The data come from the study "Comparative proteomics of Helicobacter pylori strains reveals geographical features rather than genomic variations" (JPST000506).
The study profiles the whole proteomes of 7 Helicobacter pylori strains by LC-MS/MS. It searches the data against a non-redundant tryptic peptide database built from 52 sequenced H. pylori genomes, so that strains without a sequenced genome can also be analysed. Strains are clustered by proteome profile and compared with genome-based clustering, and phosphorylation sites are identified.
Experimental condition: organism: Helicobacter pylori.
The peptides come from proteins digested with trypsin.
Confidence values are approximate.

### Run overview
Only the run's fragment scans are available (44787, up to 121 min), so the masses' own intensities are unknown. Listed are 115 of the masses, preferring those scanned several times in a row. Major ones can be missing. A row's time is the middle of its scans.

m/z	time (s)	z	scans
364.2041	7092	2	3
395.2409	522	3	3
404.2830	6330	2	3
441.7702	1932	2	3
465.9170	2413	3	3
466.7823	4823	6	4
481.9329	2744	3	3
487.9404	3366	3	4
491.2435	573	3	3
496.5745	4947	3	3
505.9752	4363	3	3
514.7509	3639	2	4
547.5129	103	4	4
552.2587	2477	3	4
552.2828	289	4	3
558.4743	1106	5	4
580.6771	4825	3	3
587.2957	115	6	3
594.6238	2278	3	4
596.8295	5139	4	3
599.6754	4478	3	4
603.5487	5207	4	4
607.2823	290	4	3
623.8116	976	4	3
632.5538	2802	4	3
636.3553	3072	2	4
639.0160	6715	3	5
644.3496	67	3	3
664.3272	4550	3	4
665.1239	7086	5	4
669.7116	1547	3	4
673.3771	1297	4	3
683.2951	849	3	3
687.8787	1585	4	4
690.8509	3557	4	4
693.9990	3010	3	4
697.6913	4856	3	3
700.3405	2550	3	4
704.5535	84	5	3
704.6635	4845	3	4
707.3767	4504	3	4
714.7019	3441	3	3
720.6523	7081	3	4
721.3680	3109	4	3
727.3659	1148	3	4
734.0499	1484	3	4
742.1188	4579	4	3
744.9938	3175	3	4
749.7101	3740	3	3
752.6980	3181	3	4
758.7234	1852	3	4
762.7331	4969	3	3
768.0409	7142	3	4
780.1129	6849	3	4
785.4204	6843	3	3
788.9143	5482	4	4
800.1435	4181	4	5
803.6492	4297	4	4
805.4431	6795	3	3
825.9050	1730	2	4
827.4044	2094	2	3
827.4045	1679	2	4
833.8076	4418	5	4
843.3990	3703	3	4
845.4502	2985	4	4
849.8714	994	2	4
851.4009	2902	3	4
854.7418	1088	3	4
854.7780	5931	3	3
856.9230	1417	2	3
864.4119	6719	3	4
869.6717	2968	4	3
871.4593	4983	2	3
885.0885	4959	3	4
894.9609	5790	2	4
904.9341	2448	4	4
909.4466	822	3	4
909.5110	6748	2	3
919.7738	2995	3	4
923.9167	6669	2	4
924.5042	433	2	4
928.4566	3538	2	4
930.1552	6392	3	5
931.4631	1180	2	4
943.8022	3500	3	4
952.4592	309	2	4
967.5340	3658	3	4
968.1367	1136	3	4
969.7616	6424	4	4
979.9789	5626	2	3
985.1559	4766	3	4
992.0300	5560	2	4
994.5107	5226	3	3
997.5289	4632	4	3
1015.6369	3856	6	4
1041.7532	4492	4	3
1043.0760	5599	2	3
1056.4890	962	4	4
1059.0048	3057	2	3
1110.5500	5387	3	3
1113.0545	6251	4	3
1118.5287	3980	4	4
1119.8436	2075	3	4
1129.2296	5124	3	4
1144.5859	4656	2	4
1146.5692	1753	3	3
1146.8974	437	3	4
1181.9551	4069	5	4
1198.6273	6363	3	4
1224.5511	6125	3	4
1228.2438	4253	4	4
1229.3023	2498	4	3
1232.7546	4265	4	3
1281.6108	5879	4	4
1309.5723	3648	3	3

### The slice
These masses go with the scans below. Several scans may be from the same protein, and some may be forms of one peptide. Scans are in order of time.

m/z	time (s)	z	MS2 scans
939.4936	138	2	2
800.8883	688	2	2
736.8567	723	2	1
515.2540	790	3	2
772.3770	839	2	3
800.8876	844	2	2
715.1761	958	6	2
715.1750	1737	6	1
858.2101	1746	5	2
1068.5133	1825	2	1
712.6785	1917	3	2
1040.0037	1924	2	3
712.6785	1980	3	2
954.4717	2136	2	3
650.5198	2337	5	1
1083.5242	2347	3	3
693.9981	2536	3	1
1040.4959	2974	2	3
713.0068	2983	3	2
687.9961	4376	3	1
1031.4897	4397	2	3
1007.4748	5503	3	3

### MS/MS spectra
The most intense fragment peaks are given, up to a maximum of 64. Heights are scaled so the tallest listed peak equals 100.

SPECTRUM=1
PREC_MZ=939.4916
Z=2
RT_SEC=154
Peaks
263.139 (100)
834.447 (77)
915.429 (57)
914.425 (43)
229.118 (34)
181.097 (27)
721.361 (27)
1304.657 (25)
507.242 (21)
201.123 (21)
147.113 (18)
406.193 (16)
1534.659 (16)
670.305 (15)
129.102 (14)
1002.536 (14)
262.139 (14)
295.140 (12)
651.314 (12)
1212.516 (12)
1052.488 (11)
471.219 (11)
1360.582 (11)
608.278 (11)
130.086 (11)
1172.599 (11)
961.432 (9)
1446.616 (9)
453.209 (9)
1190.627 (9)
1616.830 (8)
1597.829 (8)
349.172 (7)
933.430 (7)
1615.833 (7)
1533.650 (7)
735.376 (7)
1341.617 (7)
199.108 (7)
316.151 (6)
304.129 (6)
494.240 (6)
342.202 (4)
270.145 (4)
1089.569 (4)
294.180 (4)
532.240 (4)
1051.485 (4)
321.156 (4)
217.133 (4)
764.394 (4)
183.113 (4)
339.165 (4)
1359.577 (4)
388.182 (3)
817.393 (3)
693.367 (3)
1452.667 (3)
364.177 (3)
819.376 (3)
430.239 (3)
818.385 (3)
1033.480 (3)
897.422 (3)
Interpretation: VAGEHNILPASTNPTIPF
Posterior probability: 0.99
Protein: Urease subunit beta (ureB, P69996)
Marked peaks: [(263.139, "y2"), (339.165, "b4-18"), (471.219, "internal PASTN"), (494.240, "b5"), (608.278, "b6"), (693.367, "a7"), (721.361, "b7"), (834.447, "b8"), (1002.536, "b10"), (1089.569, "b11"), (1172.599, "b12-18"), (1190.627, "b12"), (1304.657, "b13"), (1597.829, "b16-18"), (1615.833, "b16"), (1616.830, "b16 isotope")]

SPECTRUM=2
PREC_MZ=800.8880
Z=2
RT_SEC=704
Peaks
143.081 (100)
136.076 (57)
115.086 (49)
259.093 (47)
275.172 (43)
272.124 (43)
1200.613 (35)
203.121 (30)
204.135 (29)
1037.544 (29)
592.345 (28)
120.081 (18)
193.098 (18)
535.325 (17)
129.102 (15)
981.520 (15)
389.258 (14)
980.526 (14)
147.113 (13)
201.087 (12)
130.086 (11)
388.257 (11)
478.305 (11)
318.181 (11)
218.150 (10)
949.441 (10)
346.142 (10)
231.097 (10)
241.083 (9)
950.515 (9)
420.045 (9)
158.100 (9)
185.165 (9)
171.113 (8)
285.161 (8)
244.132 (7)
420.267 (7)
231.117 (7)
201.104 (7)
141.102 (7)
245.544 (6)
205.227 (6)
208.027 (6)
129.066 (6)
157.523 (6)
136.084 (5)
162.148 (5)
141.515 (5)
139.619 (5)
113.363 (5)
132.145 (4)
Interpretation: AAEEYSM[+57.0215]NLGFLAK
Posterior probability: 0.30
Also possible: AAEEYSMNLGFLAK[+57.0215], 0.10; anything else, 0.60
The site of the modification is ambiguous.
Protein: Urease subunit beta (ureB, P69996), if the peptide is right
Marked peaks, assuming the first: [(115.086, "a2"), (120.081, "immonium F"), (129.102, "y1-18"), (130.086, "y1-17"), (136.076, "immonium Y"), (143.081, "b2"), (147.113, "y1"), (171.113, "internal LG"), (201.087, "internal AE"), (218.150, "y2"), (231.097, "internal EE-28"), (241.083, "internal EE-18"), (244.132, "a3"), (259.093, "internal EE"), (272.124, "b3"), (318.181, "internal LGF"), (478.305, "y4"), (535.325, "y5"), (950.515, "y8"), (1037.544, "y9"), (1200.613, "y10")]

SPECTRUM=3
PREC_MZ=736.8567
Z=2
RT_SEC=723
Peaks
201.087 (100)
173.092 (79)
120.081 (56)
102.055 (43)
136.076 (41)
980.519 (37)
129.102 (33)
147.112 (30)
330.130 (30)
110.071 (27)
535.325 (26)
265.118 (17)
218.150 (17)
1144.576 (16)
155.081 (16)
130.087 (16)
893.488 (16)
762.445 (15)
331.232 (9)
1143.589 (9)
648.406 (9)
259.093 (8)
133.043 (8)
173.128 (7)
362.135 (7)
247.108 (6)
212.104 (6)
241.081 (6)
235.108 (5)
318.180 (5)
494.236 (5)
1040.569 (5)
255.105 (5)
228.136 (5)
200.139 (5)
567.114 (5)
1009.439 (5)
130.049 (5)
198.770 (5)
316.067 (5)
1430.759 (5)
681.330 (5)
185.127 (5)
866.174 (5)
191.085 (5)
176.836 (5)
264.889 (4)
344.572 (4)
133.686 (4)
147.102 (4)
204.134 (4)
Interpretation: AEEYSMNLGFLAK
Posterior probability: 0.99
Protein: Urease subunit beta (ureB, P69996)
Marked peaks: [(102.055, "immonium E"), (120.081, "immonium F"), (129.102, "y1-18"), (130.087, "y1-17"), (136.076, "immonium Y"), (147.112, "y1"), (173.092, "a2"), (185.127, "internal LA"), (200.139, "y2-18"), (201.087, "b2"), (218.150, "y2"), (241.081, "internal EE-18"), (259.093, "internal EE"), (318.180, "internal LGF"), (330.130, "b3"), (331.232, "y3"), (535.325, "y5"), (648.406, "y6"), (762.445, "y7"), (893.488, "y8"), (980.519, "y9"), (1143.589, "y10")]

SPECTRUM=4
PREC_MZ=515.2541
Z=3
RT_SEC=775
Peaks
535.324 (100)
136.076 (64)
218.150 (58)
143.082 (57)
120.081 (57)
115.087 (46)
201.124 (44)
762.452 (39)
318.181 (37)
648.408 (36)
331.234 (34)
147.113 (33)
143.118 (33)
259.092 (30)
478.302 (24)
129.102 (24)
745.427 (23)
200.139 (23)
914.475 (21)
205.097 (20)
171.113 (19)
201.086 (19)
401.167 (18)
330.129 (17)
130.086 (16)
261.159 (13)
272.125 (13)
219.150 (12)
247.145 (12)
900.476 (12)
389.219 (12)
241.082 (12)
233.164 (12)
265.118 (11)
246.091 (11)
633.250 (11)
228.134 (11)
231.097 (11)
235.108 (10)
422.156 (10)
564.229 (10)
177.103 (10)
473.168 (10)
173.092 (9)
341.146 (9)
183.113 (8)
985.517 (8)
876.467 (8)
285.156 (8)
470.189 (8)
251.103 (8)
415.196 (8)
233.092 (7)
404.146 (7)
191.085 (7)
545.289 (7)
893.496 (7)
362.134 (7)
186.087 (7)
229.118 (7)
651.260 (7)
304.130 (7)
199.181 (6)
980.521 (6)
Compared with scan 3, this peptide measures about 71.04 Da heavier. Shared peaks include that scan's y1, y2, y3, y5, y6, y7, y8 and y9. Moved by the same mass: scan 3's b2 to 272.125 (b3 here), b3 to 401.167 (b4 here).
Interpretation: AAEEYSMNLGFLAK
Posterior probability: 0.99
Protein: Urease subunit beta (ureB, P69996)
Marked peaks: [(115.087, "a2"), (120.081, "immonium F"), (129.102, "y1-18"), (130.086, "y1-17"), (136.076, "immonium Y"), (143.082, "b2"), (143.118, "internal LG-28"), (147.113, "y1"), (171.113, "internal LG"), (173.092, "internal AE-28"), (177.103, "internal GF-28"), (200.139, "y2-18"), (201.086, "internal AE"), (201.124, "y2-17"), (205.097, "internal GF"), (218.150, "y2"), (228.134, "internal NL"), (231.097, "internal EE-28"), (233.092, "internal YS-18"), (233.164, "internal FL-28"), (241.082, "internal EE-18"), (246.091, "internal MN"), (251.103, "internal YS"), (259.092, "internal EE"), (261.159, "internal FL"), (272.125, "b3"), (285.156, "internal NLG"), (318.181, "internal LGF"), (330.129, "internal AEE"), (331.234, "y3"), (389.219, "internal GFLA"), (401.167, "b4"), (404.146, "internal EEY-18"), (422.156, "internal EEY"), (478.302, "y4"), (535.324, "y5"), (564.229, "b5"), (633.250, "b6-18"), (648.408, "y6"), (651.260, "b6"), (745.427, "y7-17"), (762.452, "y7"), (876.467, "y8-17"), (893.496, "y8"), (980.521, "y9")]

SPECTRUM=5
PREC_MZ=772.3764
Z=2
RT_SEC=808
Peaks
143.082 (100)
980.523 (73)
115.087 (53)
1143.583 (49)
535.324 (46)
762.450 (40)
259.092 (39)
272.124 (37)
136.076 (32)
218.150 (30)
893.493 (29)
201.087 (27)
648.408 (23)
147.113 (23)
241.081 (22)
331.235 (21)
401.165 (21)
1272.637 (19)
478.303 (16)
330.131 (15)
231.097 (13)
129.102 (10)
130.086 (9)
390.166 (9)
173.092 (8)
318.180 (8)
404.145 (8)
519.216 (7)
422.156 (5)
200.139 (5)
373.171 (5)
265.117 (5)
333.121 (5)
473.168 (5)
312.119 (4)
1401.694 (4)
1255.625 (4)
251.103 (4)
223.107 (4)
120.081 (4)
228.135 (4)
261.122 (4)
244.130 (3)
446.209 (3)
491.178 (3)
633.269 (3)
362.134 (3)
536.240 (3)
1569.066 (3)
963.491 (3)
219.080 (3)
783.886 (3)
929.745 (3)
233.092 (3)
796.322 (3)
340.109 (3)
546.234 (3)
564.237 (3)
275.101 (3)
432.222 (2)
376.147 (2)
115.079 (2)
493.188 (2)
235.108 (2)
The same neutral mass as scan 4, at another charge. Shared peaks include that scan's y2, y3, y4, y5, y6, y7, y8 and y9.
Interpretation: AAEEYSMNLGFLAK
Posterior probability: 0.99
Protein: Urease subunit beta (ureB, P69996)
Marked peaks: [(115.087, "a2"), (120.081, "immonium F"), (129.102, "y1-18"), (130.086, "y1-17"), (136.076, "immonium Y"), (143.082, "b2"), (147.113, "y1"), (173.092, "internal AE-28"), (200.139, "y2-18"), (201.087, "internal AE"), (218.150, "y2"), (219.080, "internal SM"), (223.107, "internal YS-28"), (228.135, "internal NL"), (231.097, "internal EE-28"), (233.092, "internal YS-18"), (241.081, "internal EE-18"), (244.130, "a3"), (251.103, "internal YS"), (259.092, "internal EE"), (272.124, "b3"), (312.119, "internal AEE-18"), (318.180, "internal LGF"), (330.131, "internal AEE"), (331.235, "y3"), (333.121, "internal SMN"), (373.171, "a4"), (401.165, "b4"), (404.145, "internal EEY-18"), (422.156, "internal EEY"), (432.222, "internal NLGF"), (446.209, "internal SMNL"), (478.303, "y4"), (535.324, "y5"), (648.408, "y6"), (762.450, "y7"), (893.493, "y8"), (963.491, "y9-17"), (980.523, "y9"), (1143.583, "y10"), (1272.637, "y11")]

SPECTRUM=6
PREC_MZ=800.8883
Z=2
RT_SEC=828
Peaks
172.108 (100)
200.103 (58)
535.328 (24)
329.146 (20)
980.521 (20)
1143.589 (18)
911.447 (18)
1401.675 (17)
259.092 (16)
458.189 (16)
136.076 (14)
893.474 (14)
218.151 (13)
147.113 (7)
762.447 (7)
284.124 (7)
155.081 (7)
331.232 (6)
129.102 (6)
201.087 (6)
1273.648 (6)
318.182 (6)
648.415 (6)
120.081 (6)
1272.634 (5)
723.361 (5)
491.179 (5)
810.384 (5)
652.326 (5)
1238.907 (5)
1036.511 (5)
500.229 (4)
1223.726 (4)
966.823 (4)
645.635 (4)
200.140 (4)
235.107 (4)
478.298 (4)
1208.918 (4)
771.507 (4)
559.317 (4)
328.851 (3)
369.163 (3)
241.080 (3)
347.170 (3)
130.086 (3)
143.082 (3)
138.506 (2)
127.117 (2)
Compared with scan 4, this peptide measures about 57.02 Da heavier. The peaks in common include scan 4's y1, y2, y3, y4, y5, y6, y7 and y9. Moved by the same mass: that scan's b2 to 200.103, b3 to 329.146, b4 to 458.189.
Interpretation: [+57.0215]-AAEEYSMNLGFLAK
Posterior probability: 0.70
Also possible: anything else, 0.30
Protein: Urease subunit beta (ureB, P69996), if the peptide is right
Marked peaks: [(120.081, "immonium F"), (129.102, "y1-18"), (130.086, "y1-17"), (136.076, "immonium Y"), (147.113, "y1"), (172.108, "a2"), (200.103, "b2"), (200.140, "y2-18"), (201.087, "internal AE"), (218.151, "y2"), (241.080, "internal EE-18"), (259.092, "internal EE"), (318.182, "internal LGF"), (329.146, "b3"), (331.232, "y3"), (458.189, "b4"), (478.298, "y4"), (535.328, "y5"), (648.415, "y6"), (762.447, "y7"), (893.474, "y8"), (980.521, "y9"), (1143.589, "y10"), (1272.634, "y11"), (1273.648, "y11 isotope"), (1401.675, "y12")]

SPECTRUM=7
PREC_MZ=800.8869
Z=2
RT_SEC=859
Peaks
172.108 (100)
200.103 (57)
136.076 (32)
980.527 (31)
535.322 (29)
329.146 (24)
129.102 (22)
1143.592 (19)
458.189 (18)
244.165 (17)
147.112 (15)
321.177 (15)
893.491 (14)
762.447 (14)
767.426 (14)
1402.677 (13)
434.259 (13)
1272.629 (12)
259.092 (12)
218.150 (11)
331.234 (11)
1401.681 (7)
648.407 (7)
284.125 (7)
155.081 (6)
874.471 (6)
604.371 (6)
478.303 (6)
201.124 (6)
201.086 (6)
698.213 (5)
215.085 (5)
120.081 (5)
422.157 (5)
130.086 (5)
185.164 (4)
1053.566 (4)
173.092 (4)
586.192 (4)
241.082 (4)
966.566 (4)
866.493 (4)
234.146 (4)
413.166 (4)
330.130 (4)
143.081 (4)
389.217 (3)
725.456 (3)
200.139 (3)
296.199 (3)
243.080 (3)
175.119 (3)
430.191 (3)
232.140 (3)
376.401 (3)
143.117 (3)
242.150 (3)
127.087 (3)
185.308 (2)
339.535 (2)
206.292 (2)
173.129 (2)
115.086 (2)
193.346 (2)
Relative to scan 4, the neutral mass is about 57.02 Da heavier. Shared peaks include that scan's y2, y3, y4, y5, y6, y7, y8 and y9. Moved by the same mass: scan 4's b2 to 200.103, b3 to 329.146, b4 to 458.189.
Interpretation: [+57.0215]-AAEEYSMNLGFLAK
Posterior probability: 0.70
Also possible: anything else, 0.30
Protein: Urease subunit beta (ureB, P69996), if the peptide is right
Marked peaks: [(120.081, "immonium F"), (129.102, "y1-18"), (130.086, "y1-17"), (136.076, "immonium Y"), (147.112, "y1"), (172.108, "a2"), (173.092, "internal AE-28"), (200.103, "b2"), (200.139, "y2-18"), (201.086, "internal AE"), (201.124, "y2-17"), (218.150, "y2"), (241.082, "internal EE-18"), (259.092, "internal EE"), (329.146, "b3"), (330.130, "internal AEE"), (331.234, "y3"), (389.217, "internal GFLA"), (422.157, "internal EEY"), (430.191, "a4"), (458.189, "b4"), (478.303, "y4"), (535.322, "y5"), (648.407, "y6"), (762.447, "y7"), (893.491, "y8"), (980.527, "y9"), (1143.592, "y10"), (1272.629, "y11"), (1401.681, "y12")]

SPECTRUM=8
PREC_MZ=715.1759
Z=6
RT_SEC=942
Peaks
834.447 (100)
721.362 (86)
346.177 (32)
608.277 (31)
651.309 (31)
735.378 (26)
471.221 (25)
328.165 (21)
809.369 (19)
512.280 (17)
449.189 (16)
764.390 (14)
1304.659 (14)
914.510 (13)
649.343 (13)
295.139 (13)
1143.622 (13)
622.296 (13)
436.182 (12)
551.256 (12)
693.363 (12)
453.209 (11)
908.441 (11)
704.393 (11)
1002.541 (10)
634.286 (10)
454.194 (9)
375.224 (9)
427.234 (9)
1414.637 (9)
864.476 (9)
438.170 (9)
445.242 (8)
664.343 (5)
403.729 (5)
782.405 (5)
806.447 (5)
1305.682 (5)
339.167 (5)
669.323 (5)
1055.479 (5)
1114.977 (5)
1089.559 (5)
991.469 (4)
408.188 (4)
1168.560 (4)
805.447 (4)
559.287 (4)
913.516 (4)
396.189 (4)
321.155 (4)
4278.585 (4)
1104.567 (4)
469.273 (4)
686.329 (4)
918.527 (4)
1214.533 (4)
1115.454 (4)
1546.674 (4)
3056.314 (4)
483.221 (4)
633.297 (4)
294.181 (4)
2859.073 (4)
Compared with scan 1, the neutral mass is about 2408.04 Da heavier. The peaks in common include that scan's b6, b7, b8, b10, b11 and b13.
Interpretation: VAGEHNILPASTNPTIPFTVNTEAEHMDMLM[+15.9949]VC[+57.0215]HHLDK
Posterior probability: 0.90
Protein: Urease subunit beta (ureB, P69996)
Marked peaks: [(328.165, "internal PFT-18"), (339.167, "b4-18"), (346.177, "internal PFT"), (375.224, "y3"), (396.189, "y6-18^2"), (438.170, "internal GEHN"), (445.242, "internal PFTV"), (471.221, "internal PASTN"), (512.280, "y4"), (559.287, "internal PFTVN"), (608.277, "b6"), (649.343, "y5"), (693.363, "a7"), (721.362, "b7"), (806.447, "a8"), (809.369, "y6"), (834.447, "b8"), (908.441, "y7"), (1002.541, "b10"), (1055.479, "y8"), (1089.559, "b11"), (1104.567, "y9-64"), (1168.560, "y9"), (1304.659, "b13"), (1414.637, "y11")]

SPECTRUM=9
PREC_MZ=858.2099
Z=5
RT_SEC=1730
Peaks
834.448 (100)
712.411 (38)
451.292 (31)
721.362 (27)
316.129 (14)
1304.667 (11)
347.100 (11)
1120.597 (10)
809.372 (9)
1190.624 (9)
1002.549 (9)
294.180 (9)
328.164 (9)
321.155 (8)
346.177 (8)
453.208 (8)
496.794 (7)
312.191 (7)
Interpretation: VAGEHNILPASTNPTIPFTVNTEAEHMDM[+15.9949]LMVC[+57.0215]HHLDK isolated at M+1
Posterior probability: 0.20
Also possible: VAGEHNILPASTNPTIPFTVNTEAEHM[+15.9949]DMLMVC[+57.0215]HHLDK isolated at M+1, 0.20; VAGEHNILPASTNPTIPFTVNTEAEHMDMLM[+15.9949]VC[+57.0215]HHLDK isolated at M+1, 0.15; anything else, 0.45
The site of the modification is ambiguous.
Protein: Urease subunit beta (ureB, P69996), if the peptide is right
Marked peaks, assuming the first: [(294.180, "internal PTI-18"), (312.191, "internal PTI"), (328.164, "internal PFT-18"), (346.177, "internal PFT"), (721.362, "b7"), (809.372, "y6"), (834.448, "b8"), (1002.549, "b10"), (1190.624, "b12"), (1304.667, "b13")]

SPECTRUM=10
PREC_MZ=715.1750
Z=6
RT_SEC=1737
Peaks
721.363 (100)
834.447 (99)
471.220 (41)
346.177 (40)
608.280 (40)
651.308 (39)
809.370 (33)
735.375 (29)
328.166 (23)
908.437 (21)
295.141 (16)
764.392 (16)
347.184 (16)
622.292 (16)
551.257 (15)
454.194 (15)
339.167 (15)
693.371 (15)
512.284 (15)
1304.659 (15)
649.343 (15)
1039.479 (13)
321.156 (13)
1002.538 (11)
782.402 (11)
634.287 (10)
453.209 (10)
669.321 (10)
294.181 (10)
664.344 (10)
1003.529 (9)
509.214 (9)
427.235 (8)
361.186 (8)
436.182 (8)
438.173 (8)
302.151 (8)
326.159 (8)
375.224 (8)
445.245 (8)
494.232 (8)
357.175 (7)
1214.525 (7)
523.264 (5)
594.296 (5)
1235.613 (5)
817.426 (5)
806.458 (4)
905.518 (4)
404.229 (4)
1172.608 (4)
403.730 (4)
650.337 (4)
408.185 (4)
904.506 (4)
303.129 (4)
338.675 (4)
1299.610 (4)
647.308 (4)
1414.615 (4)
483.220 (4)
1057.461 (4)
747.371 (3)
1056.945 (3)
Same precursor as scan 8, but 13 min later. A modification may sit on another residue here, which would move the fragments between the two sites. Recurring here: scan 8's b10, b13, y3, y4, y5, y6, y7 and y11.
Interpretation: VAGEHNILPASTNPTIPFTVNTEAEHMDM[+15.9949]LMVC[+57.0215]HHLDK
Posterior probability: 0.70
Also possible: VAGEHNILPASTNPTIPFTVNTEAEHM[+15.9949]DMLMVC[+57.0215]HHLDK, 0.15; anything else, 0.15
The site of the modification is ambiguous.
Protein: Urease subunit beta (ureB, P69996)
Marked peaks, assuming the first: [(303.129, "internal STN"), (328.166, "internal PFT-18"), (339.167, "b4-18"), (346.177, "internal PFT"), (357.175, "b4"), (361.186, "b7^2"), (375.224, "y3"), (438.173, "internal GEHN"), (445.245, "internal PFTV"), (471.220, "internal PASTN"), (494.232, "b5"), (512.284, "y4"), (608.280, "b6"), (649.343, "y5"), (693.371, "a7"), (721.363, "b7"), (809.370, "y6"), (817.426, "b8-17"), (834.447, "b8"), (908.437, "y7"), (1002.538, "b10"), (1039.479, "y8"), (1056.945, "y17^2"), (1172.608, "b12-18"), (1299.610, "y10"), (1304.659, "b13"), (1414.615, "y11")]

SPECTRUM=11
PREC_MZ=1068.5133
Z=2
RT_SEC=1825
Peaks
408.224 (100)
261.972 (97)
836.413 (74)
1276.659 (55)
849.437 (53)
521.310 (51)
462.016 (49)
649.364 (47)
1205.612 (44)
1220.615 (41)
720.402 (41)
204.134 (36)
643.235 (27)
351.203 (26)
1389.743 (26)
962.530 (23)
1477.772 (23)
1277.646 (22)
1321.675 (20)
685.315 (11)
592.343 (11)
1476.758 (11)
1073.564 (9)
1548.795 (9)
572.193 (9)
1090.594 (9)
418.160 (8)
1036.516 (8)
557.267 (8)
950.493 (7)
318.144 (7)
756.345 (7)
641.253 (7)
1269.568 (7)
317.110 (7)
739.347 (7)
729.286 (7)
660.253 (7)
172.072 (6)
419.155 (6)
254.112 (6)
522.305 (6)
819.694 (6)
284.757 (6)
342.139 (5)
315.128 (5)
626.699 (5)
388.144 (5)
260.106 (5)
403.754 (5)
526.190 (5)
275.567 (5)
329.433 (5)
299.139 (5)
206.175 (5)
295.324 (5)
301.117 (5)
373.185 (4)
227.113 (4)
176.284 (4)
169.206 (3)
Interpretation: no confident match

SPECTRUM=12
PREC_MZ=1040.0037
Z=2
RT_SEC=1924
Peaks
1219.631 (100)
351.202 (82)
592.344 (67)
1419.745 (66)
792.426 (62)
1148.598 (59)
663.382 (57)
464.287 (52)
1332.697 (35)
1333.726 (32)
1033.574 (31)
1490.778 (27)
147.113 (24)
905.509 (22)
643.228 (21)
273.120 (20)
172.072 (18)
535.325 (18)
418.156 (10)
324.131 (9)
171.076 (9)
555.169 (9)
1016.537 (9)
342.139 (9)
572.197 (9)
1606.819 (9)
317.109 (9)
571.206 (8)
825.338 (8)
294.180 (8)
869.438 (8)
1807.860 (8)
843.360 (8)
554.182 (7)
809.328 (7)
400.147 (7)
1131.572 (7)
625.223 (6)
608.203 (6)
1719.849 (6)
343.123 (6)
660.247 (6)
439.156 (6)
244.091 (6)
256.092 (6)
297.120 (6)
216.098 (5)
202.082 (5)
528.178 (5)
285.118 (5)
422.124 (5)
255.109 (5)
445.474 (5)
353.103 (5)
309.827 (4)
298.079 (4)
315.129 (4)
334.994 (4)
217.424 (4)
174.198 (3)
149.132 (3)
Interpretation: GNTSNDASLADQIEAGAIGFK
Posterior probability: 0.99
Protein: a variant or close relative of Urease subunit beta (ureB, P69996)
Marked peaks: [(147.113, "y1"), (172.072, "b2"), (202.082, "internal SN"), (216.098, "internal NT"), (244.091, "internal DQ"), (255.109, "b3-18"), (256.092, "b3-17"), (273.120, "b3"), (294.180, "y2"), (315.129, "internal ADQ"), (317.109, "internal SND"), (342.139, "b4-18"), (343.123, "b4-17"), (351.202, "y3"), (418.156, "internal TSND"), (464.287, "y4"), (535.325, "y5"), (571.206, "b6-18"), (572.197, "b6-17"), (592.344, "y6"), (643.228, "b7-17"), (663.382, "y7"), (792.426, "y8"), (905.509, "y9"), (1016.537, "y10-17"), (1033.574, "y10"), (1131.572, "y11-17"), (1148.598, "y11"), (1219.631, "y12"), (1332.697, "y13"), (1419.745, "y14"), (1490.778, "y15"), (1719.849, "y17")]

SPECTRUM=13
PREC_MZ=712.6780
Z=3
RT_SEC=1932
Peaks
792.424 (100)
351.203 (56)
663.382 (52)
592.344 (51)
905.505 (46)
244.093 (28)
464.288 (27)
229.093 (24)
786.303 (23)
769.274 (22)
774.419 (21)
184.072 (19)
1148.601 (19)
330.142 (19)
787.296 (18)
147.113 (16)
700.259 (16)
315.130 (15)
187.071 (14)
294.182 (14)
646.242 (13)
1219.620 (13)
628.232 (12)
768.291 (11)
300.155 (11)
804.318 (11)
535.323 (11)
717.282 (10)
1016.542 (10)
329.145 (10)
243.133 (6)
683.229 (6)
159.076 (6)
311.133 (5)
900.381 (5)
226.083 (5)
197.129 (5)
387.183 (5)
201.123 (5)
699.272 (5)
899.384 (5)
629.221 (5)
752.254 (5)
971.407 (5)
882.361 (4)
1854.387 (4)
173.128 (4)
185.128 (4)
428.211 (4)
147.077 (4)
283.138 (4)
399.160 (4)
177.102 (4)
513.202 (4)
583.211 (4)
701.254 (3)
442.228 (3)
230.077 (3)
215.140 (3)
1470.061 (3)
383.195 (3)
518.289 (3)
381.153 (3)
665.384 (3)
Relative to scan 12, this peptide measures about 57.02 Da heavier. The peaks in common include scan 12's y4, y5, y6, y7, y8, y9, y11 and y12. Shifted by that mass: that scan's b2 to 229.093, b3 to 330.142.
Interpretation: [+57.0215]-GNTSNDASLADQIEAGAIGFK
Posterior probability: 0.60
Also possible: anything else, 0.40
Protein: a variant or close relative of Urease subunit beta (ureB, P69996), if the peptide is right
Marked peaks: [(147.113, "y1"), (159.076, "internal AS"), (173.128, "internal SL-28"), (185.128, "internal LA"), (187.071, "internal DA"), (201.123, "internal SL"), (215.140, "internal IE-28"), (229.093, "b2"), (230.077, "internal ND"), (243.133, "internal IE"), (244.093, "internal DQ"), (294.182, "y2"), (300.155, "internal LAD"), (315.130, "internal ADQ"), (329.145, "internal EAGA"), (330.142, "b3"), (351.203, "y3"), (399.160, "b4-18"), (428.211, "internal LADQ"), (442.228, "internal QIEA"), (464.288, "y4"), (513.202, "b5-18"), (535.323, "y5"), (592.344, "y6"), (628.232, "b6-18"), (629.221, "b6-17"), (646.242, "b6"), (663.382, "y7"), (699.272, "b7-18"), (700.259, "b7-17"), (717.282, "b7"), (774.419, "y8-18"), (786.303, "b8-18"), (792.424, "y8"), (804.318, "b8"), (899.384, "b9-18"), (900.381, "b9-18 isotope"), (905.505, "y9"), (971.407, "b10-17"), (1016.542, "y10-17"), (1148.601, "y11"), (1219.620, "y12")]

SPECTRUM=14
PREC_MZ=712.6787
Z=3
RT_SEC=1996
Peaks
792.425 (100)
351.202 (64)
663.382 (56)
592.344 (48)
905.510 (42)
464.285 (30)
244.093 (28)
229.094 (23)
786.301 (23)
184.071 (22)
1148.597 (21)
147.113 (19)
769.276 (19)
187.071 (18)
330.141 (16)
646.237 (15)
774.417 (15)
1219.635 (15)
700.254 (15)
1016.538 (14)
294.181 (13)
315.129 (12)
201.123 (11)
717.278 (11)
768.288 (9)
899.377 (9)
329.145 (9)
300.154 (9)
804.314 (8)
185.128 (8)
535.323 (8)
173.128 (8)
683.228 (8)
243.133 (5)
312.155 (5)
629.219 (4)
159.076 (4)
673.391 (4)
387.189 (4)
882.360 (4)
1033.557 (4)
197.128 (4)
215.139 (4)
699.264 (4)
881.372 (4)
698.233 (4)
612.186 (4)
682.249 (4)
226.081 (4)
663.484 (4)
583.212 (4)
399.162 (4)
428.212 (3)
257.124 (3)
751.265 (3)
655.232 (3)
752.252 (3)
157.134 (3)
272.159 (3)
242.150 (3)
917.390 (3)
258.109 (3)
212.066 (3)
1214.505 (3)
Relative to scan 12, this peptide measures about 57.02 Da heavier. Shared peaks include that scan's y5, y6, y7, y8, y9, y10, y11 and y12. Moved by the same mass: scan 12's b2 to 229.094, b3 to 330.141.
Interpretation: [+57.0215]-GNTSNDASLADQIEAGAIGFK
Posterior probability: 0.55
Also possible: anything else, 0.45
Protein: a variant or close relative of Urease subunit beta (ureB, P69996), if the peptide is right
Marked peaks: [(147.113, "y1"), (157.134, "internal LA-28"), (159.076, "internal AS"), (173.128, "internal SL-28"), (185.128, "internal LA"), (187.071, "internal DA"), (201.123, "internal SL"), (212.066, "b2-17"), (215.139, "internal IE-28"), (229.094, "b2"), (242.150, "internal QI"), (243.133, "internal IE"), (244.093, "internal DQ"), (258.109, "internal EAG"), (272.159, "internal ASL"), (294.181, "y2"), (300.154, "internal LAD"), (315.129, "internal ADQ"), (329.145, "internal EAGA"), (330.141, "b3"), (351.202, "y3"), (387.189, "internal DASL"), (399.162, "b4-18"), (428.212, "internal LADQ"), (464.285, "y4"), (535.323, "y5"), (592.344, "y6"), (629.219, "b6-17"), (646.237, "b6"), (663.382, "y7"), (699.264, "b7-18"), (700.254, "b7-17"), (717.278, "b7"), (774.417, "y8-18"), (786.301, "b8-18"), (792.425, "y8"), (804.314, "b8"), (899.377, "b9-18"), (905.510, "y9"), (917.390, "b9"), (1016.538, "y10-17"), (1033.557, "y10"), (1148.597, "y11"), (1214.505, "b12-17"), (1219.635, "y12")]

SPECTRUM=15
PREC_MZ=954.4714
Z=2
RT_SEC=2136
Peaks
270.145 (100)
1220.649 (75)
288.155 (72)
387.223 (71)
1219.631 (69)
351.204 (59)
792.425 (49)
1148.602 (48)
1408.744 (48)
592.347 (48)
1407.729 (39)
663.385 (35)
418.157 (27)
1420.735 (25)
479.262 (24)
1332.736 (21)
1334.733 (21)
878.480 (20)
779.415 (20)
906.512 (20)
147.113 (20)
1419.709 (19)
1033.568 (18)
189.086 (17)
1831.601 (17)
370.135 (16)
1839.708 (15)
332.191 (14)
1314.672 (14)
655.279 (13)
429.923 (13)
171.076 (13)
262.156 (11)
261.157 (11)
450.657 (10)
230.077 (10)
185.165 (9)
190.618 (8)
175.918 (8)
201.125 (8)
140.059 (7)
Relative to scan 12, the neutral mass is about 171.06 Da lighter. Shared peaks include that scan's y1, y3, y6, y7, y8, y10, y11 and y12.
Interpretation: TSNDASLADQIEAGAIGFK
Posterior probability: 0.99
Protein: a variant or close relative of Urease subunit beta (ureB, P69996)
Marked peaks: [(147.113, "y1"), (171.076, "b2-18"), (189.086, "b2"), (351.204, "y3"), (418.157, "b4"), (592.347, "y6"), (663.385, "y7"), (792.425, "y8"), (1033.568, "y10"), (1148.602, "y11"), (1219.631, "y12")]

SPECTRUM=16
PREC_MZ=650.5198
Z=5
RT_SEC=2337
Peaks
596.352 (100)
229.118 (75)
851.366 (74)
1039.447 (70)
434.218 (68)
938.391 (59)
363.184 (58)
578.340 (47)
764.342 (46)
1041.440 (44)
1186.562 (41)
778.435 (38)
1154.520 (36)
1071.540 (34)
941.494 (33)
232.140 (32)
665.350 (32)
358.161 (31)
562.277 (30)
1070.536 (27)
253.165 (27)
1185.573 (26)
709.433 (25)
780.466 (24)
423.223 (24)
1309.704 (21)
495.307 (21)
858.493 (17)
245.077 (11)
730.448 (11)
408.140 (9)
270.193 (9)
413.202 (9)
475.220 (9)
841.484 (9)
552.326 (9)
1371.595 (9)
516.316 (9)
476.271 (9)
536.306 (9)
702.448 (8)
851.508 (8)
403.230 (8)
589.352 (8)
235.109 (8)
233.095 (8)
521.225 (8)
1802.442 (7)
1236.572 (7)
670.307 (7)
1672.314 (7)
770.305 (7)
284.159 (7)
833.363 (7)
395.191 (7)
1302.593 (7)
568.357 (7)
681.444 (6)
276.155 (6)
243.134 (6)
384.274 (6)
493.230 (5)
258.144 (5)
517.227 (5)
Interpretation: IRPQTIAAEDTLHDMGIFSITSSDSQAMGR
Posterior probability: 0.99
Protein: Urease subunit beta (ureB, P69996)
Marked peaks: [(232.140, "y2"), (235.109, "internal FS"), (245.077, "internal ED"), (253.165, "b2-17"), (270.193, "b2"), (363.184, "y3"), (434.218, "y4"), (495.307, "b4"), (562.277, "y5"), (568.357, "a5"), (578.340, "b5-18"), (596.352, "b5"), (681.444, "a6"), (709.433, "b6"), (764.342, "y7"), (780.466, "b7"), (833.363, "y8-18"), (851.366, "y8"), (851.508, "b8"), (938.391, "y9"), (1039.447, "y10"), (1309.704, "b12")]

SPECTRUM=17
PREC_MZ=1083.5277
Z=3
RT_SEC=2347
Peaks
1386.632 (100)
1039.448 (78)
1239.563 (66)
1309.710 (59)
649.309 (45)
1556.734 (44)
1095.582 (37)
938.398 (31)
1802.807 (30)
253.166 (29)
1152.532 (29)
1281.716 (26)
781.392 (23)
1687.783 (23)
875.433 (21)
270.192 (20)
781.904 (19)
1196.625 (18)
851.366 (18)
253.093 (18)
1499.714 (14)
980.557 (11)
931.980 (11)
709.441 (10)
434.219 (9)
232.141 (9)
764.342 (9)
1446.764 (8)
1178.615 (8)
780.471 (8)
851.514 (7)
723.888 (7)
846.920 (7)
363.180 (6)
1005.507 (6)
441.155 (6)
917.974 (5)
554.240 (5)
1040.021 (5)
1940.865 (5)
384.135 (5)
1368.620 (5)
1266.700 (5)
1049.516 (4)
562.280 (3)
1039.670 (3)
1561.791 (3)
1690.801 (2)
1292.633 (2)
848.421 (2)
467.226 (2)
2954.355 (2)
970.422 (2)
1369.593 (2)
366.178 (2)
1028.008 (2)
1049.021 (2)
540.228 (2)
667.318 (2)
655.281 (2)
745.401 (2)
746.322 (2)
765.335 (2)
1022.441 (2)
Same neutral mass as scan 16, in a different charge state and at about the same time. The peaks in common include that scan's y2, y3, y4, y5, y7, y8, y9 and y10.
Interpretation: IRPQTIAAEDTLHDMGIFSITSSDSQAMGR
Posterior probability: 0.99
Protein: Urease subunit beta (ureB, P69996)
Marked peaks: [(232.141, "y2"), (253.093, "internal HD"), (253.166, "b2-17"), (270.192, "b2"), (363.180, "y3"), (366.178, "internal LHD"), (384.135, "internal HDM"), (434.219, "y4"), (441.155, "internal HDMG"), (467.226, "internal DTLH"), (562.280, "y5"), (649.309, "y6"), (709.441, "b6"), (723.888, "b13^2"), (746.322, "y7-18"), (764.342, "y7"), (780.471, "b7"), (781.392, "b14^2"), (846.920, "b15^2"), (851.366, "y8"), (851.514, "b8"), (875.433, "b16^2"), (931.980, "b17^2"), (938.398, "y9"), (970.422, "y18^2"), (980.557, "b9"), (1005.507, "b18^2"), (1039.448, "y10"), (1040.021, "b19-18^2"), (1049.021, "b19^2"), (1049.516, "b19^2 isotope"), (1095.582, "b10"), (1152.532, "y11"), (1178.615, "b11-18"), (1196.625, "b11"), (1239.563, "y12"), (1281.716, "a12"), (1309.710, "b12"), (1368.620, "y13-18"), (1369.593, "y13-17"), (1386.632, "y13"), (1446.764, "b13"), (1499.714, "y14"), (1556.734, "y15"), (1561.791, "b14"), (1687.783, "y16"), (1802.807, "y17")]

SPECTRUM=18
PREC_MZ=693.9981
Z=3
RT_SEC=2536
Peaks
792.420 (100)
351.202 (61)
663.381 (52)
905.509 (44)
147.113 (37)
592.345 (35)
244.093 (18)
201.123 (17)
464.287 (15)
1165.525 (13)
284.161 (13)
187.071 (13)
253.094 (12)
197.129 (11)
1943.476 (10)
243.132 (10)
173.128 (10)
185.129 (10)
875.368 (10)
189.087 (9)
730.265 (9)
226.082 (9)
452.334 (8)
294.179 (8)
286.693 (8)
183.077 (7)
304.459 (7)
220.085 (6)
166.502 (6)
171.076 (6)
Interpretation: GNTSDDASLADQIEAGAIGFK
Posterior probability: 0.90
Protein: a variant or close relative of Urease subunit beta (ureB, P69996)
Marked peaks: [(147.113, "y1"), (171.076, "internal TS-18"), (173.128, "internal SL-28"), (185.129, "internal LA"), (187.071, "internal DA"), (189.087, "internal TS"), (201.123, "internal SL"), (243.132, "internal IE"), (244.093, "internal DQ"), (294.179, "y2"), (351.202, "y3"), (464.287, "y4"), (592.345, "y6"), (663.381, "y7"), (730.265, "b8-18"), (792.420, "y8"), (905.509, "y9")]

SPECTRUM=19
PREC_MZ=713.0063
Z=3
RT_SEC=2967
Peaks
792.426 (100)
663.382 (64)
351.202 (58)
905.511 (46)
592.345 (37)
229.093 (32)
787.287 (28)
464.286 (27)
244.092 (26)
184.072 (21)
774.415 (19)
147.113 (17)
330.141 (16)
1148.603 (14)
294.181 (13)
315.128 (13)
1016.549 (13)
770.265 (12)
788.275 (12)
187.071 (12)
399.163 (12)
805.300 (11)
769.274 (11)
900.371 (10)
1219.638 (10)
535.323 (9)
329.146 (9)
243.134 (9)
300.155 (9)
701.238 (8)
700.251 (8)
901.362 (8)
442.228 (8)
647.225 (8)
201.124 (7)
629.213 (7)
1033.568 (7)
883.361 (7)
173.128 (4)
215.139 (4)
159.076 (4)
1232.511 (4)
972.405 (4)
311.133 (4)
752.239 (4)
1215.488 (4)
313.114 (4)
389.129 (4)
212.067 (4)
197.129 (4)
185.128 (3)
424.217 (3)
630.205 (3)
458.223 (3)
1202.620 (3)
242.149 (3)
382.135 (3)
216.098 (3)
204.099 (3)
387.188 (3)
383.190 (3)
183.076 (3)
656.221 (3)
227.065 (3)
Interpretation: [+57.0215]-GNTSDDASLADQIEAGAIGFK
Posterior probability: 0.45
Also possible: anything else, 0.55
Protein: a variant or close relative of Urease subunit beta (ureB, P69996), if the peptide is right
Marked peaks: [(147.113, "y1"), (159.076, "internal AS"), (173.128, "internal SL-28"), (185.128, "internal LA"), (187.071, "internal DA"), (201.124, "internal SL"), (212.067, "b2-17"), (215.139, "internal IE-28"), (216.098, "internal NT"), (229.093, "b2"), (242.149, "internal QI"), (243.134, "internal IE"), (244.092, "internal DQ"), (294.181, "y2"), (300.155, "internal LAD"), (313.114, "b3-17"), (315.128, "internal ADQ"), (329.146, "internal EAGA"), (330.141, "b3"), (351.202, "y3"), (387.188, "internal DASL"), (389.129, "internal SDDA"), (399.163, "b4-18"), (442.228, "internal QIEA"), (464.286, "y4"), (535.323, "y5"), (592.345, "y6"), (629.213, "b6-18"), (630.205, "b6-17"), (647.225, "b6"), (663.382, "y7"), (700.251, "b7-18"), (701.238, "b7-17"), (774.415, "y8-18"), (787.287, "b8-18"), (788.275, "b8-17"), (792.426, "y8"), (805.300, "b8"), (900.371, "b9-18"), (901.362, "b9-17"), (905.511, "y9"), (1016.549, "y10-17"), (1033.568, "y10"), (1148.603, "y11"), (1219.638, "y12"), (1232.511, "b12")]

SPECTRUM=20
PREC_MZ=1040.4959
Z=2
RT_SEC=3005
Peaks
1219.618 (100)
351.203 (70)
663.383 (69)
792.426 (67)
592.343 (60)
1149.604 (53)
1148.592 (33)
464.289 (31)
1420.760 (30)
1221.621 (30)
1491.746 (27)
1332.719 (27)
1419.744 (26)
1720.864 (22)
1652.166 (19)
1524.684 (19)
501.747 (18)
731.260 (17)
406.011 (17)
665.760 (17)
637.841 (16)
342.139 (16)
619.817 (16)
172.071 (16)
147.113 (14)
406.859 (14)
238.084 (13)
The same neutral mass as scan 18, in a different charge state, but 8 min later. Recurring here: that scan's y1, y3, y4, y6, y7 and y8.
Interpretation: GNTSDDASLADQIEAGAIGFK
Posterior probability: 0.99
Protein: a variant or close relative of Urease subunit beta (ureB, P69996)
Marked peaks: [(147.113, "y1"), (172.071, "b2"), (342.139, "b4-18"), (351.203, "y3"), (464.289, "y4"), (592.343, "y6"), (663.383, "y7"), (731.260, "b8-17"), (792.426, "y8"), (1148.592, "y11"), (1219.618, "y12"), (1332.719, "y13"), (1419.744, "y14"), (1720.864, "y17")]

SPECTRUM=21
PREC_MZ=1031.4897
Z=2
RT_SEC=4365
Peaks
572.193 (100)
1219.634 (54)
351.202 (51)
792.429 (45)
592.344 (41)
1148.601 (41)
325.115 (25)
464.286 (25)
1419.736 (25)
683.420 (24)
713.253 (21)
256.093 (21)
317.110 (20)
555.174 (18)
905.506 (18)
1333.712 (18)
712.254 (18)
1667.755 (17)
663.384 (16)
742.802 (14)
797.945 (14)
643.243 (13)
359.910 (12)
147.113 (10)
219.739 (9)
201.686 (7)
Relative to scan 12, this peptide measures about 17.03 Da lighter. Recurring here: that scan's y4, y6, y7, y8, y9, y11, y12 and y14. Moved by the same mass: that scan's b3 to 256.093.
Interpretation: GN[-17.0265]TSNDASLADQIEAGAIGFK
Posterior probability: 0.70
Also possible: anything else, 0.30
Protein: a variant or close relative of Urease subunit beta (ureB, P69996), if the peptide is right
Marked peaks: [(147.113, "y1"), (256.093, "b3"), (317.110, "internal SND"), (325.115, "b4-18"), (351.202, "y3"), (464.286, "y4"), (555.174, "b6-17"), (572.193, "b6"), (592.344, "y6"), (663.384, "y7"), (712.254, "b8-18"), (792.429, "y8"), (905.506, "y9"), (1148.601, "y11"), (1219.634, "y12"), (1419.736, "y14")]

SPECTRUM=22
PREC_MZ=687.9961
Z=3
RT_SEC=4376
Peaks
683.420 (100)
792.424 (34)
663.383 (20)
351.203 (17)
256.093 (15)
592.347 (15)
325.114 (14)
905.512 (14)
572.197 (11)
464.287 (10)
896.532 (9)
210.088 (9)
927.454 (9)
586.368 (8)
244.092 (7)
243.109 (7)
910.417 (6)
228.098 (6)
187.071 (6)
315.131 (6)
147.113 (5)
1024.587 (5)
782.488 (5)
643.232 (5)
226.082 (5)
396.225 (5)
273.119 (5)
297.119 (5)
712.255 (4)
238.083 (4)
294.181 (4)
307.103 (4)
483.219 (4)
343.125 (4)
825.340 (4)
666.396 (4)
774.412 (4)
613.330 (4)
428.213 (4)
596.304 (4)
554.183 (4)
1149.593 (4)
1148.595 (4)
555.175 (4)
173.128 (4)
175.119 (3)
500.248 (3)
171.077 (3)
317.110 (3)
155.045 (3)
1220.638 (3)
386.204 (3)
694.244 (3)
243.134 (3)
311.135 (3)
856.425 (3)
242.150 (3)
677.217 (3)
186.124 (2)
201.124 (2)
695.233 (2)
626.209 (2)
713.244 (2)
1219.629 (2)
Against scan 12, this peptide measures about 17.03 Da lighter. Recurring here: that scan's y3, y4, y6, y7, y8, y9, y11 and y12. Shifted by that mass: that scan's b2 to 155.045, b3 to 256.093.
Interpretation: GN[-17.0265]TSNDASLADQIEAGAIGFK
Posterior probability: 0.70
Also possible: anything else, 0.30
Protein: a variant or close relative of Urease subunit beta (ureB, P69996), if the peptide is right
Marked peaks: [(147.113, "y1"), (155.045, "b2"), (173.128, "internal SL-28"), (187.071, "internal DA"), (201.124, "internal SL"), (228.098, "a3"), (238.083, "b3-18"), (242.150, "internal QI"), (243.134, "internal IE"), (244.092, "internal DQ"), (256.093, "b3"), (294.181, "y2"), (315.131, "a4"), (317.110, "internal SND"), (325.114, "b4-18"), (343.125, "b4"), (351.203, "y3"), (428.213, "internal LADQ"), (464.287, "y4"), (554.183, "b6-18"), (572.197, "b6"), (592.347, "y6"), (626.209, "b7-17"), (643.232, "b7"), (663.383, "y7"), (712.255, "b8-18"), (713.244, "b8-17"), (774.412, "y8-18"), (792.424, "y8"), (825.340, "b9-18"), (905.512, "y9"), (1148.595, "y11"), (1149.593, "y11 isotope"), (1219.629, "y12")]

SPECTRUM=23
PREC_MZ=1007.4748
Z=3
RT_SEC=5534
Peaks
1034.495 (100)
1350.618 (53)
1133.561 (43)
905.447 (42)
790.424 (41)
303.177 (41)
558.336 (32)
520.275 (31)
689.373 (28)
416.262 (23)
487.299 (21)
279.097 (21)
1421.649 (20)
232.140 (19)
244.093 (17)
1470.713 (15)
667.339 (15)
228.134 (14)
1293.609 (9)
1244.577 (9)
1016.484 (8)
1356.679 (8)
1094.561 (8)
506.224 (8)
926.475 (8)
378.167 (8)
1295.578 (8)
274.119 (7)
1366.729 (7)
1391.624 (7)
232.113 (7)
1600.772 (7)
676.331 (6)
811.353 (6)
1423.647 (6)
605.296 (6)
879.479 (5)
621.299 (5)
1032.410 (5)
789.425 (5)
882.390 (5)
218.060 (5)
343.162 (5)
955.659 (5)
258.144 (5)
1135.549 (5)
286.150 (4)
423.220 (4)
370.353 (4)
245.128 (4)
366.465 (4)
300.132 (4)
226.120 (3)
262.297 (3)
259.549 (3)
Interpretation: YDVQVAIHTDTLNEAGC[+57.0215]VEDTMAAIAGR
Posterior probability: 0.99
Protein: Urease subunit beta (ureB, P69996)
Marked peaks: [(218.060, "internal GC[+57.0215]"), (228.134, "internal VQ"), (232.140, "y2"), (244.093, "internal NE"), (279.097, "b2"), (286.150, "y3-17"), (303.177, "y3"), (343.162, "internal DVQ"), (378.167, "b3"), (416.262, "y4"), (487.299, "y5"), (506.224, "b4"), (558.336, "y6"), (605.296, "b5"), (676.331, "b6"), (689.373, "y7"), (790.424, "y8"), (905.447, "y9"), (926.475, "b8"), (1016.484, "y10-18"), (1034.495, "y10"), (1133.561, "y11"), (1350.618, "y13"), (1356.679, "b12"), (1421.649, "y14"), (1423.647, "b27^2"), (1470.713, "b13")]

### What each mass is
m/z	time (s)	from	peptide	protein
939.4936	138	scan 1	VAGEHNILPASTNPTIPF	ureB
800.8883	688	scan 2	AAEEYSM[+57.0215]NLGFLAK (only a guess)	ureB, if the peptide is right
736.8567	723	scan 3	AEEYSMNLGFLAK	ureB
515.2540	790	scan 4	AAEEYSMNLGFLAK	ureB
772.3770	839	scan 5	AAEEYSMNLGFLAK	ureB
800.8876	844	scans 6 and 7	[+57.0215]-AAEEYSMNLGFLAK (uncertain)	ureB, if the peptide is right
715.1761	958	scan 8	VAGEHNILPASTNPTIPFTVNTEAEHMDMLM[+15.9949]VC[+57.0215]HHLDK	ureB
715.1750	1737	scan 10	VAGEHNILPASTNPTIPFTVNTEAEHMDM[+15.9949]LMVC[+57.0215]HHLDK (site uncertain)	ureB
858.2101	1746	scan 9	VAGEHNILPASTNPTIPFTVNTEAEHMDM[+15.9949]LMVC[+57.0215]HHLDK isolated at M+1 (only a guess)	ureB, if the peptide is right
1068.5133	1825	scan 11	unknown	-
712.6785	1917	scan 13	[+57.0215]-GNTSNDASLADQIEAGAIGFK (uncertain)	a variant or close relative of ureB, if the peptide is right
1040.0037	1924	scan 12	GNTSNDASLADQIEAGAIGFK	a variant or close relative of ureB
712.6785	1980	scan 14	[+57.0215]-GNTSNDASLADQIEAGAIGFK (uncertain)	a variant or close relative of ureB, if the peptide is right
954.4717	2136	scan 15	TSNDASLADQIEAGAIGFK	a variant or close relative of ureB
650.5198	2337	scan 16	IRPQTIAAEDTLHDMGIFSITSSDSQAMGR	ureB
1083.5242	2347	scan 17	IRPQTIAAEDTLHDMGIFSITSSDSQAMGR	ureB
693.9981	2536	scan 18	GNTSDDASLADQIEAGAIGFK	a variant or close relative of ureB
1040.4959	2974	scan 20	GNTSDDASLADQIEAGAIGFK	a variant or close relative of ureB
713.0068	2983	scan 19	[+57.0215]-GNTSDDASLADQIEAGAIGFK (only a guess)	a variant or close relative of ureB, if the peptide is right
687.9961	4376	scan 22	GN[-17.0265]TSNDASLADQIEAGAIGFK (uncertain)	a variant or close relative of ureB, if the peptide is right
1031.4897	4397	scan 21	GN[-17.0265]TSNDASLADQIEAGAIGFK (uncertain)	a variant or close relative of ureB, if the peptide is right
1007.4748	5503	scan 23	YDVQVAIHTDTLNEAGC[+57.0215]VEDTMAAIAGR	ureB

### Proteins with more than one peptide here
- Scans 1, 3, 4, 5, 8, 10, 12, 15, 16, 17, 18, 20 and 23: 9 peptides of Urease subunit beta (ureB, P69996) or of its close relatives. Scans 2, 6, 7, 9, 13, 14, 19, 21 and 22 may belong here too.